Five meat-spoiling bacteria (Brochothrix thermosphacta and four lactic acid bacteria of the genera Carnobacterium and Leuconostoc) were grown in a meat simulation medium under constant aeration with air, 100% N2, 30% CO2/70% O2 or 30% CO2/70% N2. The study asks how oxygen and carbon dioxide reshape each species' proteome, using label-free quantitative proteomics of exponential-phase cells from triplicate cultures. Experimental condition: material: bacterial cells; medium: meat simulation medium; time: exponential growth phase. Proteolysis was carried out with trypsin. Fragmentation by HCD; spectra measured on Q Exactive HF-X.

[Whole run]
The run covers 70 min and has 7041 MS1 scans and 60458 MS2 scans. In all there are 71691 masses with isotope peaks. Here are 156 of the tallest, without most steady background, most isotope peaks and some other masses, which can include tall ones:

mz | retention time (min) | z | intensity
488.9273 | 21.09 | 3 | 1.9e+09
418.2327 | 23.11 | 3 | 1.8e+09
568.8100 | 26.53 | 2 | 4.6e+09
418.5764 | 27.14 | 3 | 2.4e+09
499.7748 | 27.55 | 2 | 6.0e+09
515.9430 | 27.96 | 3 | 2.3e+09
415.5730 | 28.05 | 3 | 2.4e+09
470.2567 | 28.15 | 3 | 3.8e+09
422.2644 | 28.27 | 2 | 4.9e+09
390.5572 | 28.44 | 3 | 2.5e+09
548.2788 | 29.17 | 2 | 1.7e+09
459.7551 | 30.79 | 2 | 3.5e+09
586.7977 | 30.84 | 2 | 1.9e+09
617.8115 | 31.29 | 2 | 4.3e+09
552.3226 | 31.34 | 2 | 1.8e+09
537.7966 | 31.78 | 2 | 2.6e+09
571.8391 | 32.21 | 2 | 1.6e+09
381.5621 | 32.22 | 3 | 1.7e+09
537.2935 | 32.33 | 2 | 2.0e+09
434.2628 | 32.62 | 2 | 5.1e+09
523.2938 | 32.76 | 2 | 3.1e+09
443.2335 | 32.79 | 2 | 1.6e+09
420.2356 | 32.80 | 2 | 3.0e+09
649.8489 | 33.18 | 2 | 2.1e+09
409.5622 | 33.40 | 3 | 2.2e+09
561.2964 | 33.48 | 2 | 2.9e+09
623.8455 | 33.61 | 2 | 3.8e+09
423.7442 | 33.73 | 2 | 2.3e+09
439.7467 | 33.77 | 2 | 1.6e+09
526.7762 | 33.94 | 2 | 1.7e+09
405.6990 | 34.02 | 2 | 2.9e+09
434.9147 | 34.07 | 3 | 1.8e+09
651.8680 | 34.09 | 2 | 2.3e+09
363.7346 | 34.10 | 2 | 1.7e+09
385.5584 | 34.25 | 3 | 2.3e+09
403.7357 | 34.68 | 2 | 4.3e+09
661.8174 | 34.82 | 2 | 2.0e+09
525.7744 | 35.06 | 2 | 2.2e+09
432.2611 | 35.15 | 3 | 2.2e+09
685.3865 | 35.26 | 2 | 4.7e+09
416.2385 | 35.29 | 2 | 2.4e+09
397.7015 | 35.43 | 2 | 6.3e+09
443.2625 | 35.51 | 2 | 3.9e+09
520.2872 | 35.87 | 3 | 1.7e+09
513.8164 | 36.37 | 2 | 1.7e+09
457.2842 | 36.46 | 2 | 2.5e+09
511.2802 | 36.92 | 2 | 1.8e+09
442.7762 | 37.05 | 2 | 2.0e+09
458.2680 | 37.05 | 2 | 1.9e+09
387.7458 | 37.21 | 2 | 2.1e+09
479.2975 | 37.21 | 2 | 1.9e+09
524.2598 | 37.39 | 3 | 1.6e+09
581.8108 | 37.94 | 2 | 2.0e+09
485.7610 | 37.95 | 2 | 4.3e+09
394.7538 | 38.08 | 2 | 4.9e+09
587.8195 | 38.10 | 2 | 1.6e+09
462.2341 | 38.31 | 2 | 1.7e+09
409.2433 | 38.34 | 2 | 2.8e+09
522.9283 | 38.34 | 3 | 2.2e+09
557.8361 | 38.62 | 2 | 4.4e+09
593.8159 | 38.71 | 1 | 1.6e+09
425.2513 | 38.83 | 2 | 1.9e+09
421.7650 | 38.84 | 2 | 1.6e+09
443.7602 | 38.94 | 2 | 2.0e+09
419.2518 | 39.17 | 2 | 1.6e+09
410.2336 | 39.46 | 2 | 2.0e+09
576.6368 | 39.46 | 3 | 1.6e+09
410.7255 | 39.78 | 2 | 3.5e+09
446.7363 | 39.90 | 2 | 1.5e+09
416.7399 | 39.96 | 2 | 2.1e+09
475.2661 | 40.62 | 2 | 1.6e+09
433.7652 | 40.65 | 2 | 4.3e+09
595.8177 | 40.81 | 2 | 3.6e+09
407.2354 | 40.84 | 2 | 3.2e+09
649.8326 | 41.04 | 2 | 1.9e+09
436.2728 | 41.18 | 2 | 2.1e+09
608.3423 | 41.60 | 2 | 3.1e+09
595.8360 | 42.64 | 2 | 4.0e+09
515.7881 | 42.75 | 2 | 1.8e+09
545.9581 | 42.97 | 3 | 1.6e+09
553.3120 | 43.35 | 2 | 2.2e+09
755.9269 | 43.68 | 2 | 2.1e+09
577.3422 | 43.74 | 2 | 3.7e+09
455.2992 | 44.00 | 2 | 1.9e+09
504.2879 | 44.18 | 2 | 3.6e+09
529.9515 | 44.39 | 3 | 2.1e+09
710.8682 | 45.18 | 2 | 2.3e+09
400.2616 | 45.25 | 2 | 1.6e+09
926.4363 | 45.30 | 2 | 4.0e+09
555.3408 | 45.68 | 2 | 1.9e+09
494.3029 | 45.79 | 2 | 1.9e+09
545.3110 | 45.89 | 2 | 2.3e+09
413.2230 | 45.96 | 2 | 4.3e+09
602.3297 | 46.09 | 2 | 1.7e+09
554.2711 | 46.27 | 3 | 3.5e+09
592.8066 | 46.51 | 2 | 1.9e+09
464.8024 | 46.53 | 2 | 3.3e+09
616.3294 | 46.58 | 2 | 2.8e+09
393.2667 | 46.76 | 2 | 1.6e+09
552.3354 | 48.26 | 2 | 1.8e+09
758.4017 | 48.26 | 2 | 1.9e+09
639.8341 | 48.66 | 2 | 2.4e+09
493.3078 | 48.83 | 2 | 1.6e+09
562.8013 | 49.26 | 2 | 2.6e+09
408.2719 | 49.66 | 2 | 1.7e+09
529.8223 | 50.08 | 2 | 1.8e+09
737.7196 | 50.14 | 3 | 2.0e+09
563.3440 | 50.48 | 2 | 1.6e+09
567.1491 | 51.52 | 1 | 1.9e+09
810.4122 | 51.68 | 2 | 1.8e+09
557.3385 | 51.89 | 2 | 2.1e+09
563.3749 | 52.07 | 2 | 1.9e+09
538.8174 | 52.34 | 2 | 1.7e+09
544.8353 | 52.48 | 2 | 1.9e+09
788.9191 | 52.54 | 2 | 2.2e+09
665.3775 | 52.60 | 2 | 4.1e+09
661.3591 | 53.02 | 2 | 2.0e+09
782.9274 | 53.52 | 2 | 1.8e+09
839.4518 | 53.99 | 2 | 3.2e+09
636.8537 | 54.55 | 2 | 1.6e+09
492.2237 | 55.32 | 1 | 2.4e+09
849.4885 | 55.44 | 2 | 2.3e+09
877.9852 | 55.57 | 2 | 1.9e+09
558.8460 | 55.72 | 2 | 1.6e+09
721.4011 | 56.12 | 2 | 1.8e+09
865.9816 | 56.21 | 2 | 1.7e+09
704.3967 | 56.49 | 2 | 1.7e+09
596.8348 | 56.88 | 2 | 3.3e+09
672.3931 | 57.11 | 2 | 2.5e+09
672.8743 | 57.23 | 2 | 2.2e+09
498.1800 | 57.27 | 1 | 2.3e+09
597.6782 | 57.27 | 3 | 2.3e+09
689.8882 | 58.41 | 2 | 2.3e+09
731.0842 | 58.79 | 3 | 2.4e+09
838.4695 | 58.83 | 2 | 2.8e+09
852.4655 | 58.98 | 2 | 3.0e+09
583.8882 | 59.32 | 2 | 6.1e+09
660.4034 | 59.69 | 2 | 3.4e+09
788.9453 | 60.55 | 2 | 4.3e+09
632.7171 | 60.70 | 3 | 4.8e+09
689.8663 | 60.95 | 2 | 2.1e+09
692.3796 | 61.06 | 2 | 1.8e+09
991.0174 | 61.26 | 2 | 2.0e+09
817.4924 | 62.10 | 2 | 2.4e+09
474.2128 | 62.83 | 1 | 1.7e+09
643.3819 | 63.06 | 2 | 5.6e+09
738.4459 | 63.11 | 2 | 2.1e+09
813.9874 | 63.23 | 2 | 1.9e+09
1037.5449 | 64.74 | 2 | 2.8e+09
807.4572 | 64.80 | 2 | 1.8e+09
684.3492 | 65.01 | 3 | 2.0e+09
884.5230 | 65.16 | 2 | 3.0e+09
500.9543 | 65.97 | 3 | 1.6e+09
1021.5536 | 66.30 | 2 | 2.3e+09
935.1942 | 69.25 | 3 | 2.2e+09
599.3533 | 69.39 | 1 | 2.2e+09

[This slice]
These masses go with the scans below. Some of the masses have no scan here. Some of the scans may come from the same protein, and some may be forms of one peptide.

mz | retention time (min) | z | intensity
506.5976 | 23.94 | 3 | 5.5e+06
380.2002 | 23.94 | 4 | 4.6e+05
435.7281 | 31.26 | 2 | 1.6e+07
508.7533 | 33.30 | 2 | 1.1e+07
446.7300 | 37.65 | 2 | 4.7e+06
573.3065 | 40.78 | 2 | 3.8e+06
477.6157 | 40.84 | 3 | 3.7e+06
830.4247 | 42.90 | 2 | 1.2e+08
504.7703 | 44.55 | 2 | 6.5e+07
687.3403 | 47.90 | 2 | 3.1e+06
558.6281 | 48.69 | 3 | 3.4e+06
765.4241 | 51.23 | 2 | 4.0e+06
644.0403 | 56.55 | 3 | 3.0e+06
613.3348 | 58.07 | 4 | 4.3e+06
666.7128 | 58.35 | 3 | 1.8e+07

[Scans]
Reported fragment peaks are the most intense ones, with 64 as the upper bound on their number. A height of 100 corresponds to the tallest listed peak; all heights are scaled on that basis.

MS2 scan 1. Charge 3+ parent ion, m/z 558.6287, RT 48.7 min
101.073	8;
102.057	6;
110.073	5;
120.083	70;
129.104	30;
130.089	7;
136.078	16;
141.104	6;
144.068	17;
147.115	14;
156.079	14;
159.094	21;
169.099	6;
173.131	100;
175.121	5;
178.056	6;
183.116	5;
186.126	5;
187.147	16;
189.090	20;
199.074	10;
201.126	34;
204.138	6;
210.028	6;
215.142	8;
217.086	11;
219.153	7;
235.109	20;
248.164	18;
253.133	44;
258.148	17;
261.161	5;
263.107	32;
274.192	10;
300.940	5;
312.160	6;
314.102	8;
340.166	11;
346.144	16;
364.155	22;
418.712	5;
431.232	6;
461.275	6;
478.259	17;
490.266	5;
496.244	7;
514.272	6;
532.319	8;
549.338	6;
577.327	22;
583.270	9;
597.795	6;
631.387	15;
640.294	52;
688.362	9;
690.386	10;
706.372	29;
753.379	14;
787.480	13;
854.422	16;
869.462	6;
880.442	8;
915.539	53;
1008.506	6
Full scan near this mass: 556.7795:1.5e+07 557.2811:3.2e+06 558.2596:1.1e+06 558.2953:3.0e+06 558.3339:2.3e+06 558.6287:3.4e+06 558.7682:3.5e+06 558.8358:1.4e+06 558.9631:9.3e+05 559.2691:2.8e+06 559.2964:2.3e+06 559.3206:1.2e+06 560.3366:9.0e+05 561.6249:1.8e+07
Sequences that fit:
1. YKNVFDSLEVTETK via the M+1 peak	90%
Source protein: Penicillin-binding transpeptidase domain-containing protein (CNY62_03105, A0A1D2LX13)
Annotated peaks:
120.083: imm F
129.104: y1-H2O
706.372: y6
577.327: y5
248.164: y2
478.259: y4
136.078: imm Y
854.422: b7
147.115: y1
688.362: y6-H2O
130.089: y1-NH3
102.057: imm E

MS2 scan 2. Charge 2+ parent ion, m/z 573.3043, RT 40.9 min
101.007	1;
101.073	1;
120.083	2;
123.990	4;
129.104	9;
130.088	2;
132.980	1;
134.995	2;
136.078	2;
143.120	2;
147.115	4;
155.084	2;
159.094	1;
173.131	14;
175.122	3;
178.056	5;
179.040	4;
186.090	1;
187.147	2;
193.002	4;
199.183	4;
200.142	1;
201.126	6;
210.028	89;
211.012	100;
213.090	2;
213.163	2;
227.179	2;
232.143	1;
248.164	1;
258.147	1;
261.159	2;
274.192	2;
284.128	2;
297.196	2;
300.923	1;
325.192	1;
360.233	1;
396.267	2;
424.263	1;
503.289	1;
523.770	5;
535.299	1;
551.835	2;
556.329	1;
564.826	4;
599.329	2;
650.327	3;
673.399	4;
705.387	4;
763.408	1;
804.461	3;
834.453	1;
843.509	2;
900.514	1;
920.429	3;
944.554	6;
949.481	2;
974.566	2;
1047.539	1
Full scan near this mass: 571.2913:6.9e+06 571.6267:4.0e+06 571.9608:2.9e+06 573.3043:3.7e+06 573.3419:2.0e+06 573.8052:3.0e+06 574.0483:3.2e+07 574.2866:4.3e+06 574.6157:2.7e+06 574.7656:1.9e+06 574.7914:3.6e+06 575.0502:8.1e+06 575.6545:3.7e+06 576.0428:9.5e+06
Sequences that fit:
1. VPDAIN(deam)GVTMK	90%
Source protein: Penicillin-binding transpeptidase domain-containing protein (CNY62_03105, A0A1D2LX13)
Annotated peaks:
129.104: y1-H2O
523.770: y10++
147.115: y1
650.327: y6
130.088: y1-NH3
949.481: y9
834.453: y8
763.408: y7
535.299: y5

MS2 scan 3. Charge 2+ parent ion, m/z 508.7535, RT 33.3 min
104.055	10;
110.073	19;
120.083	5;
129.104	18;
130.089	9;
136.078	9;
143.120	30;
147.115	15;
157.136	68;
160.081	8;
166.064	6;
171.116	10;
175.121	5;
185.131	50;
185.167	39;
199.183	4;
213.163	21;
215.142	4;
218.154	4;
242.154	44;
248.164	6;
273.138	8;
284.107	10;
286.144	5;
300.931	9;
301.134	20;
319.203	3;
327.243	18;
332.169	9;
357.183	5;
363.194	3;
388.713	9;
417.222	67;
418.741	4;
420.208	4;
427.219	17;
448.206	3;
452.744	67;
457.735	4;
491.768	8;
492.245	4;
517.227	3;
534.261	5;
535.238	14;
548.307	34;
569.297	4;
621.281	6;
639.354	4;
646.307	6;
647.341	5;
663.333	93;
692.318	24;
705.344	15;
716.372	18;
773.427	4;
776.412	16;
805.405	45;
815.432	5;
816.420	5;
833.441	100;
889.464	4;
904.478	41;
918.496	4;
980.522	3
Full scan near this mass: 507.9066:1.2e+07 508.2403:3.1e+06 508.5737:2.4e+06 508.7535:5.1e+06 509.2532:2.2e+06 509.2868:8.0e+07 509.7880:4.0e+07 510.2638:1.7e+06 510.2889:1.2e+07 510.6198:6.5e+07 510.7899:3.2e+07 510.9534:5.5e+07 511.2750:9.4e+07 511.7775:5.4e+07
Sequences that fit:
1. YHFSYTAK	90%
Source protein: Penicillin-binding transpeptidase domain-containing protein (CNY62_03105, A0A1D2LX13)
Annotated peaks:
301.134: b2
110.073: imm H
129.104: y1-H2O
716.372: y6
427.219: y7++
147.115: y1
535.238: b4
136.078: imm Y
130.089: y1-NH3
273.138: a2
120.083: imm F
569.297: y5
420.208: a3
218.154: y2
517.227: b4-H2O
448.206: b3
319.203: y3

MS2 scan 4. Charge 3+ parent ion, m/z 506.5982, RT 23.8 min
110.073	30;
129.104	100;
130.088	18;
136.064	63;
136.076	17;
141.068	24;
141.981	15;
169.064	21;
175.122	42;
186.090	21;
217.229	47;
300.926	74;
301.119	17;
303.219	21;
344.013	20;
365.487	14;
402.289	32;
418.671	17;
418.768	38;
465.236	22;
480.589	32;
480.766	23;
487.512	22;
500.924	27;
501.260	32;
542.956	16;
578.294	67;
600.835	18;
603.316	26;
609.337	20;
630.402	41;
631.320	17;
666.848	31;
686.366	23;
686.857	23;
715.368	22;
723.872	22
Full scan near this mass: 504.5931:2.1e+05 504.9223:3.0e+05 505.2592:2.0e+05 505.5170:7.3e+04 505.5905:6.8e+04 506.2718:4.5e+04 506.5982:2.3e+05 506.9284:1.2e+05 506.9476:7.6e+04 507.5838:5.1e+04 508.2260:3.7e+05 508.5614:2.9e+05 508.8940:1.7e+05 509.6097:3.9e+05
Sequences that fit:
1. ANDEKNSEDIVKR	99%
Source protein: Penicillin-binding transpeptidase domain-containing protein (CNY62_03105, A0A1D2LX13)
Annotated peaks:
175.122: y1
630.402: y5
501.260: precursor-NH3+++ 13C
402.289: y3
666.848: y11++
500.924: precursor-NH3+++
480.766: y8++
723.872: y12++
169.064: b2-NH3
186.090: b2
303.219: y2
609.337: y10++
301.119: b3

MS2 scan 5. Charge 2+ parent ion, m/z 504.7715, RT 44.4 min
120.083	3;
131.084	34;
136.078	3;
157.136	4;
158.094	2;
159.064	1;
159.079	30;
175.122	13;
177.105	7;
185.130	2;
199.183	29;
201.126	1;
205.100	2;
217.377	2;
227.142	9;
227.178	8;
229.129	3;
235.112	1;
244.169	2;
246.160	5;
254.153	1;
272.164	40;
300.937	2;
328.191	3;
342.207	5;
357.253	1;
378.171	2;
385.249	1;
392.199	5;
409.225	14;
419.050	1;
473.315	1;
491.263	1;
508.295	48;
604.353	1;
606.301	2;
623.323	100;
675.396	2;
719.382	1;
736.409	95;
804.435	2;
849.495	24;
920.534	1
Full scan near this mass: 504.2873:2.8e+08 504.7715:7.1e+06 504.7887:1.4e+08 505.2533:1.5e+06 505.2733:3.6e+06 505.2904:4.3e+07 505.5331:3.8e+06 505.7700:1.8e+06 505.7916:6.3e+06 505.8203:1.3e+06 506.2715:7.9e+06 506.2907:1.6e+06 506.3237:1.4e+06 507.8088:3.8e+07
Sequences that fit: none found

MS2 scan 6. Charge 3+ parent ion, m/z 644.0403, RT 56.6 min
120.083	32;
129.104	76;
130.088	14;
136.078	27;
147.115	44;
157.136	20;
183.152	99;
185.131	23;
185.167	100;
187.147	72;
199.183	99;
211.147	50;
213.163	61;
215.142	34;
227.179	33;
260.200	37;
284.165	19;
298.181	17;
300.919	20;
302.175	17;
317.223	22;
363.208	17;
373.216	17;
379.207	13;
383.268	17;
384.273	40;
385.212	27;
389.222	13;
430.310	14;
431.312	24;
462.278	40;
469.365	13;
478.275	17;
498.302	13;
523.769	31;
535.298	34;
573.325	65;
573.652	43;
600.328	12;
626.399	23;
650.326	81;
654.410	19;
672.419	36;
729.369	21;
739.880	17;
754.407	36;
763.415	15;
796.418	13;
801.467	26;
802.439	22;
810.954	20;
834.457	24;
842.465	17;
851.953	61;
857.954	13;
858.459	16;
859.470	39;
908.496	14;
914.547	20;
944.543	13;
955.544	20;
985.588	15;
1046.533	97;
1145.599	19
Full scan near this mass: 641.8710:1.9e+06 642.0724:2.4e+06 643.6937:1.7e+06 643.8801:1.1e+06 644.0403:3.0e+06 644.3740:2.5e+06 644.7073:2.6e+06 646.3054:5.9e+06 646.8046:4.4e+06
Compared with scan 2, this peptide measures about 784.51 Da heavier. Shared peaks include scan 2's y1, y5, y6, y7, y8 and y10++.
Sequences that fit:
1. IVPLSFKVPDAIN(deam)GVTMK	99%
Source protein: Penicillin-binding transpeptidase domain-containing protein (CNY62_03105, A0A1D2LX13)
Annotated peaks:
185.167: a2
1046.533: y10
650.326: y6
129.104: y1-H2O
213.163: b2
147.115: y1
462.278: SFKV internal
859.470: y16++
672.419: PLSFKV internal
754.407: y14++
535.298: y5
120.083: imm F
523.769: y10++
385.212: IN(deam)GV internal
834.457: y8
802.439: y15-NH3++
810.954: y15++
1145.599: y11
298.181: PLS internal
363.208: SFK internal
478.275: y4
763.415: y7
130.088: y1-NH3
379.207: y3

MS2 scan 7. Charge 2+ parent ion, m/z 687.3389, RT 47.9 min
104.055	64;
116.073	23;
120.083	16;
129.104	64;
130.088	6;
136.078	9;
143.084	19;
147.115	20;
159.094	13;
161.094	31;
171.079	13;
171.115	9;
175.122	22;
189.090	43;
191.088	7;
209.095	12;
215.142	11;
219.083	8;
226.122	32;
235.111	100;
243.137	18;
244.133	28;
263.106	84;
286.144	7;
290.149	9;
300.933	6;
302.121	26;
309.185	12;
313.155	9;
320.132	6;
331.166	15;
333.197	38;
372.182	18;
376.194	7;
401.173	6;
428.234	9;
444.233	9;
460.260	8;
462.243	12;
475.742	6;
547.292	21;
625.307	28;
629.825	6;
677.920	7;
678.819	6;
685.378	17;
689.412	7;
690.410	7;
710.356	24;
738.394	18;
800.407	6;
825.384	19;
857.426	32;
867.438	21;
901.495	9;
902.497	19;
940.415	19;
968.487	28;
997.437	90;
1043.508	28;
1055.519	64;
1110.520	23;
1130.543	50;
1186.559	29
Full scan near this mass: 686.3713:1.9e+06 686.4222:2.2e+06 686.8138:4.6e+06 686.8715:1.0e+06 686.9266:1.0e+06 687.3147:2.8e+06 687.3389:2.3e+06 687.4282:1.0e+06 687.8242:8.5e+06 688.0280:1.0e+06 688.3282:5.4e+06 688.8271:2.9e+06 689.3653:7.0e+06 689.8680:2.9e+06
Sequences that fit:
1. DKSWGDYFVTR	99%
Source protein: Penicillin-binding transpeptidase domain-containing protein (CNY62_03105, A0A1D2LX13)
Annotated peaks:
1130.543: y9
226.122: b2-H2O
857.426: y7
1043.508: y8
244.133: b2
175.122: y1
685.378: y5
120.083: imm F
331.166: b3
159.094: imm W
136.078: imm Y
313.155: b3-H2O
800.407: y6
629.825: y10++
678.819: precursor-NH3++
Another precursor seems to contribute: STMSTEIYEWK, 2+, precursor 687.82. Ions: y1 147.115, b2 189.090, b3 320.132, y2 333.197, y3 462.243, y4 625.307, y5 738.394, y6 867.438, y7 968.487, y8 1055.519, y9 1186.559

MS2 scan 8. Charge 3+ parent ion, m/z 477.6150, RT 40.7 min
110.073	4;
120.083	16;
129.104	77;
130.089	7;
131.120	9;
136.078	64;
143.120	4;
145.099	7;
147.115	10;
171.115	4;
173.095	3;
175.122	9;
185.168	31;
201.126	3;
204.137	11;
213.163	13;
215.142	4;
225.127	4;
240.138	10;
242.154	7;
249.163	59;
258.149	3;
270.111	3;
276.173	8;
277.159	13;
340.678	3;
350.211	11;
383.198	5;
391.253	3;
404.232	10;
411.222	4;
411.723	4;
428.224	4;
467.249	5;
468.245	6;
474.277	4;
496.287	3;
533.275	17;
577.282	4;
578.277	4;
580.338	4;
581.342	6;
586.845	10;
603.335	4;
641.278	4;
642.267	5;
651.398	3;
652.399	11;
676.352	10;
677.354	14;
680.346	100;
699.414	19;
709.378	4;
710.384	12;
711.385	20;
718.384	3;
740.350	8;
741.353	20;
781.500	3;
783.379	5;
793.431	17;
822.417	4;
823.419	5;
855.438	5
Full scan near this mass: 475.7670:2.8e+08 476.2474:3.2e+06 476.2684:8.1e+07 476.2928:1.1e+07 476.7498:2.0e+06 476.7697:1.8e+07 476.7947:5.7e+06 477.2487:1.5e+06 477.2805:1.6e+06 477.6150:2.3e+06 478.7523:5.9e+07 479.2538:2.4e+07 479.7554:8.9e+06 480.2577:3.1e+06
Sequences that fit:
1. KEPTFKPGDLIGK via the M+1 peak	60%
2. something else	40%
Source protein: Penicillin-binding transpeptidase domain-containing protein (CNY62_03105, A0A1D2LX13), if the peptide is right
Annotated peaks:
129.104: y1-H2O
699.414: y7
120.083: imm F
204.137: y2
350.211: y7++
147.115: y1
240.138: b2-H2O
586.845: y11++
130.089: y1-NH3
258.149: b2

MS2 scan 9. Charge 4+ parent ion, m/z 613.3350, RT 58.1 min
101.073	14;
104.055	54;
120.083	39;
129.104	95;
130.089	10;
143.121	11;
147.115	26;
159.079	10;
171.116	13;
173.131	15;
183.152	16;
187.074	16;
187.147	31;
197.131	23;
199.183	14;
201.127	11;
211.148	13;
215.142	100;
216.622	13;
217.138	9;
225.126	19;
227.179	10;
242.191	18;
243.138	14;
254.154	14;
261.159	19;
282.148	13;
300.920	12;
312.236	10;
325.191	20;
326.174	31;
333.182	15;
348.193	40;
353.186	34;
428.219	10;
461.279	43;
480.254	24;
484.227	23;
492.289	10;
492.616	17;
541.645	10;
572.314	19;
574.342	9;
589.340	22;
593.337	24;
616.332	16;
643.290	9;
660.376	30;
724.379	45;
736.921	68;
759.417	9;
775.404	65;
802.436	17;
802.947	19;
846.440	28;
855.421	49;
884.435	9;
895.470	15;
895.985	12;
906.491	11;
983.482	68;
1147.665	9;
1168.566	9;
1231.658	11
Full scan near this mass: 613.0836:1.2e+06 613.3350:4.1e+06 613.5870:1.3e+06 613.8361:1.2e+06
Sequences that fit:
1. KLPFGTDFKLPLDMADAQLSNK via the M+1 peak	99%
Source protein: Penicillin-binding transpeptidase domain-containing protein (CNY62_03105, A0A1D2LX13)
Annotated peaks:
129.104: y1-H2O
736.921: b13++
775.404: y7
104.055: imm M
461.279: y4
348.193: y3
120.083: imm F
326.174: PLD internal
660.376: y6
846.440: y8
147.115: y1
589.340: y5
572.314: y5-NH3
261.159: y2
242.191: b2
802.436: b14++
895.470: b16++
101.073: imm Q
906.491: b8
428.219: DAQL internal
130.089: y1-NH3
574.342: b10++
759.417: b7
1147.665: b10

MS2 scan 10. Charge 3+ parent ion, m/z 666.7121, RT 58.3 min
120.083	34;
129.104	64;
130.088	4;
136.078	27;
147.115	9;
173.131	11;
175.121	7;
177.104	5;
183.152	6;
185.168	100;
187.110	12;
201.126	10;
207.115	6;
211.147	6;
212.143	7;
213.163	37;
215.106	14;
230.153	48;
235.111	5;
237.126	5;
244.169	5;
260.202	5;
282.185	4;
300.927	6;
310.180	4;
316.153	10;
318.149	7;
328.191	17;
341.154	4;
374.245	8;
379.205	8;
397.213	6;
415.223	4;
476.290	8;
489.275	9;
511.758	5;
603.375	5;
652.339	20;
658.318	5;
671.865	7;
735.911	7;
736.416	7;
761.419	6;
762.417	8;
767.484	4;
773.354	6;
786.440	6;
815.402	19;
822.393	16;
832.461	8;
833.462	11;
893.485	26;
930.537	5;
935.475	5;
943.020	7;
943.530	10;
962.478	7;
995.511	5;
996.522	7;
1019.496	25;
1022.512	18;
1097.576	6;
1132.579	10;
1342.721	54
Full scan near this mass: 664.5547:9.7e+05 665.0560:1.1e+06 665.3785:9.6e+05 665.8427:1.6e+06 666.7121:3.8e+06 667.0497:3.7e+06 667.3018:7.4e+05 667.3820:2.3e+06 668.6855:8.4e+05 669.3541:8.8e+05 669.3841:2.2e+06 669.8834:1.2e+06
Sequences that fit:
1. IVDVTKPILGFYYDNLK	99%
Source protein: Penicillin-binding transpeptidase domain-containing protein (CNY62_03105, A0A1D2LX13)
Annotated peaks:
185.168: a2
129.104: y1-H2O
1342.721: y11
230.153: TK internal
213.163: b2
120.083: imm F
136.078: imm Y
893.485: y15++
1019.496: y8
652.339: y5
815.402: y6
328.191: b3
215.106: VD internal
187.110: VD-CO internal
173.131: VT-CO internal
201.126: VT internal
1132.579: y9
316.153: DVT internal
147.115: y1
489.275: y4
374.245: y3
671.865: y11++
212.143: TK-H2O internal
962.478: y7
943.020: y16++
736.416: y12++ 13C
735.911: y12++
211.147: PI internal
183.152: PI-CO internal
786.440: y13++
260.202: y2
130.088: y1-NH3
310.180: b3-H2O
415.223: VDVT internal

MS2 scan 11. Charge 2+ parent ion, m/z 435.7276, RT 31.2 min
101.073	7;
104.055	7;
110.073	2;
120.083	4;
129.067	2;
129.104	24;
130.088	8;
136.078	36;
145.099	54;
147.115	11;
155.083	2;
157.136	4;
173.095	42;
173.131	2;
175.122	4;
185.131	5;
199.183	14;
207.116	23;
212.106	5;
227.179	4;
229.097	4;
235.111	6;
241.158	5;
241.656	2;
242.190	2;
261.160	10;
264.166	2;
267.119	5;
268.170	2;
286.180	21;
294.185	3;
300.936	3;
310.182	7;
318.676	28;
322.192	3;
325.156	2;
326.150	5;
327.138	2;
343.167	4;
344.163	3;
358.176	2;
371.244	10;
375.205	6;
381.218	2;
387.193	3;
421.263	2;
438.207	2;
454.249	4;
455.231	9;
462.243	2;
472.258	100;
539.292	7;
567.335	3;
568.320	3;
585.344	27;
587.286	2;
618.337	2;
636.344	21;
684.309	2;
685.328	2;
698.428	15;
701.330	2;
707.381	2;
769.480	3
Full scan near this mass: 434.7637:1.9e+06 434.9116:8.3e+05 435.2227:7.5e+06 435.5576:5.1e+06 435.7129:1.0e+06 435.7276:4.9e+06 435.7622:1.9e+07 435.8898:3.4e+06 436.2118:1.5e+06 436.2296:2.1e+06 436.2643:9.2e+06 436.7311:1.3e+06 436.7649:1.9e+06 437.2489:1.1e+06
Sequences that fit:
1. YAPGSTFK	99%
Source protein: Penicillin-binding transpeptidase domain-containing protein (CNY62_03105, A0A1D2LX13)
Annotated peaks:
136.078: imm Y
318.676: y6++
129.104: y1-H2O
207.116: a2
636.344: y6
147.115: y1
130.088: y1-NH3
539.292: y5
235.111: b2
120.083: imm F
343.167: PGST internal
294.185: y2
707.381: y7
618.337: y6-H2O
Another precursor seems to contribute: TAIIPNNK, 2+, precursor 435.76. Ions: b2 173.095, y2 261.160, b3 286.180, y3 375.205, y4 472.258, y5 585.344, y6 698.428

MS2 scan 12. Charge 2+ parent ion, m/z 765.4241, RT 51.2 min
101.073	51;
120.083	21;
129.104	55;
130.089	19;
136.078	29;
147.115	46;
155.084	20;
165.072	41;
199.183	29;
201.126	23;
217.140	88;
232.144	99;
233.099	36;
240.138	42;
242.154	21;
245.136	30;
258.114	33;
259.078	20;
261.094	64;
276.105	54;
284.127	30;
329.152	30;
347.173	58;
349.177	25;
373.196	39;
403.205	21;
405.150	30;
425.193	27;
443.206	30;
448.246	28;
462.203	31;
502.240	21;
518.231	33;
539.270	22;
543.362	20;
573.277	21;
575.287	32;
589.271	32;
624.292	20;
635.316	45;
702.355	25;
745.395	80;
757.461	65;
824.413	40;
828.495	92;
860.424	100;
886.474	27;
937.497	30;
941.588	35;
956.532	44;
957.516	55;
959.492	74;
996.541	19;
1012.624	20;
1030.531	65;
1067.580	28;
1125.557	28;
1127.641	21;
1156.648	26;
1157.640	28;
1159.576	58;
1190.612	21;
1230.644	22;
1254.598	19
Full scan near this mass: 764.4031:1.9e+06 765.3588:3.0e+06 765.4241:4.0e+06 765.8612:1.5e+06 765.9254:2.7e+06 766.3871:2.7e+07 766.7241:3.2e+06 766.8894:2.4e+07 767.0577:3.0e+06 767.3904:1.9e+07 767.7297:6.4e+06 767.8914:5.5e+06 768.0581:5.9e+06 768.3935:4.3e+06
Sequences that fit:
1. (pyro)-QKYDAIAPLVVSDK	99%
Source protein: Penicillin-binding transpeptidase domain-containing protein (CNY62_03105, A0A1D2LX13)
Annotated peaks:
828.495: y8
757.461: y7
129.104: y1-H2O
101.073: imm Q
147.115: y1
240.138: b2
941.588: y9
518.231: b4
589.271: b5
136.078: imm Y
448.246: y4
702.355: b6
349.177: y3
1127.641: y11
403.205: b3
1012.624: y10
130.089: y1-NH3
Another precursor seems to contribute: M(ox)QEGMLSLMQM(ox)AK, 2+, precursor 765.36. Ions: b2 276.105, b3 405.150, y5 624.292, y7 824.413, y8 937.497, y10 1125.557

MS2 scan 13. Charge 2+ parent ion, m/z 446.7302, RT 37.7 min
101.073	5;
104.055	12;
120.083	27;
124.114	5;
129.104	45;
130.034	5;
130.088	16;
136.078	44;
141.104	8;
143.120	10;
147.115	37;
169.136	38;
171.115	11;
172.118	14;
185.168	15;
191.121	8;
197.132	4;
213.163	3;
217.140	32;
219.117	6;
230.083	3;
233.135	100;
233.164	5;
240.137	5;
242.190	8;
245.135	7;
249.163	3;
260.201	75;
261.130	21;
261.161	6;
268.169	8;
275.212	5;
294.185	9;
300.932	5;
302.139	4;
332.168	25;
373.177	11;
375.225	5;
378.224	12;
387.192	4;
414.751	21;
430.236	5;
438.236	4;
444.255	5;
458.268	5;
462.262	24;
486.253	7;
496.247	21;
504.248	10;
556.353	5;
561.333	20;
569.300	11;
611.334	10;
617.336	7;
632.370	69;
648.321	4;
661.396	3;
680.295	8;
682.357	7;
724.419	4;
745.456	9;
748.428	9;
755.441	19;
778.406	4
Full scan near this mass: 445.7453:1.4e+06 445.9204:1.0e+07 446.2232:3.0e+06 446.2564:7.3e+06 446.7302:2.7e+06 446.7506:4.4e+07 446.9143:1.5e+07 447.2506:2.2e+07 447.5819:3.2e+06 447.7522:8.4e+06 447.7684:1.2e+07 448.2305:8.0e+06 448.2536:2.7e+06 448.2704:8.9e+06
Sequences that fit:
1. KDEEDKK via the M+1 peak	30%
2. SGMIEDLK	10%
3. something else	60%
Another sequence also explains some of the peaks.
Source protein: Penicillin-binding transpeptidase domain-containing protein (CNY62_03105, A0A1D2LX13), if the peptide is right
Annotated peaks under the best match:
147.115: y1
130.088: y1-NH3
373.177: b3
275.212: y2
648.321: y5

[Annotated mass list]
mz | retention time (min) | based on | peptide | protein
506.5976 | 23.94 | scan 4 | ANDEKNSEDIVKR | Penicillin-binding transpeptidase domain-containing protein (A0A1D2LX13)
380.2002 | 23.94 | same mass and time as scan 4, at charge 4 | ANDEKNSEDIVKR | Penicillin-binding transpeptidase domain-containing protein (A0A1D2LX13)
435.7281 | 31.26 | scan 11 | YAPGSTFK | Penicillin-binding transpeptidase domain-containing protein (A0A1D2LX13)
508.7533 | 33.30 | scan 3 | YHFSYTAK | Penicillin-binding transpeptidase domain-containing protein (A0A1D2LX13)
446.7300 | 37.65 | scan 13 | KDEEDKK via the M+1 peak (only a guess) | Penicillin-binding transpeptidase domain-containing protein (A0A1D2LX13), if the peptide is right
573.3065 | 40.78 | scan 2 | VPDAIN(deam)GVTMK | Penicillin-binding transpeptidase domain-containing protein (A0A1D2LX13)
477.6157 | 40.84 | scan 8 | KEPTFKPGDLIGK via the M+1 peak (uncertain) | Penicillin-binding transpeptidase domain-containing protein (A0A1D2LX13), if the peptide is right
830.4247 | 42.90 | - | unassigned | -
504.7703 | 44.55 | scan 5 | unassigned | -
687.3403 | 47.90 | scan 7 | DKSWGDYFVTR | Penicillin-binding transpeptidase domain-containing protein (A0A1D2LX13)
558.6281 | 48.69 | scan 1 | YKNVFDSLEVTETK via the M+1 peak | Penicillin-binding transpeptidase domain-containing protein (A0A1D2LX13)
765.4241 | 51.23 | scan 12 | (pyro)-QKYDAIAPLVVSDK | Penicillin-binding transpeptidase domain-containing protein (A0A1D2LX13)
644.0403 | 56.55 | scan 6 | IVPLSFKVPDAIN(deam)GVTMK | Penicillin-binding transpeptidase domain-containing protein (A0A1D2LX13)
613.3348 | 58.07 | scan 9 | KLPFGTDFKLPLDMADAQLSNK via the M+1 peak | Penicillin-binding transpeptidase domain-containing protein (A0A1D2LX13)
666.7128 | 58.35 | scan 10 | IVDVTKPILGFYYDNLK | Penicillin-binding transpeptidase domain-containing protein (A0A1D2LX13)

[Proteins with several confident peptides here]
- Scans 1, 2, 3, 4, 6, 7, 9, 10, 11 and 12: 10 peptides of Penicillin-binding transpeptidase domain-containing protein (CNY62_03105, A0A1D2LX13). These scans cover residues 56-96, 111-118, 240-257, 417-424, 453-463, 502-523 and 663-679 of its 679 residues. Scans 8 and 13 may belong here too.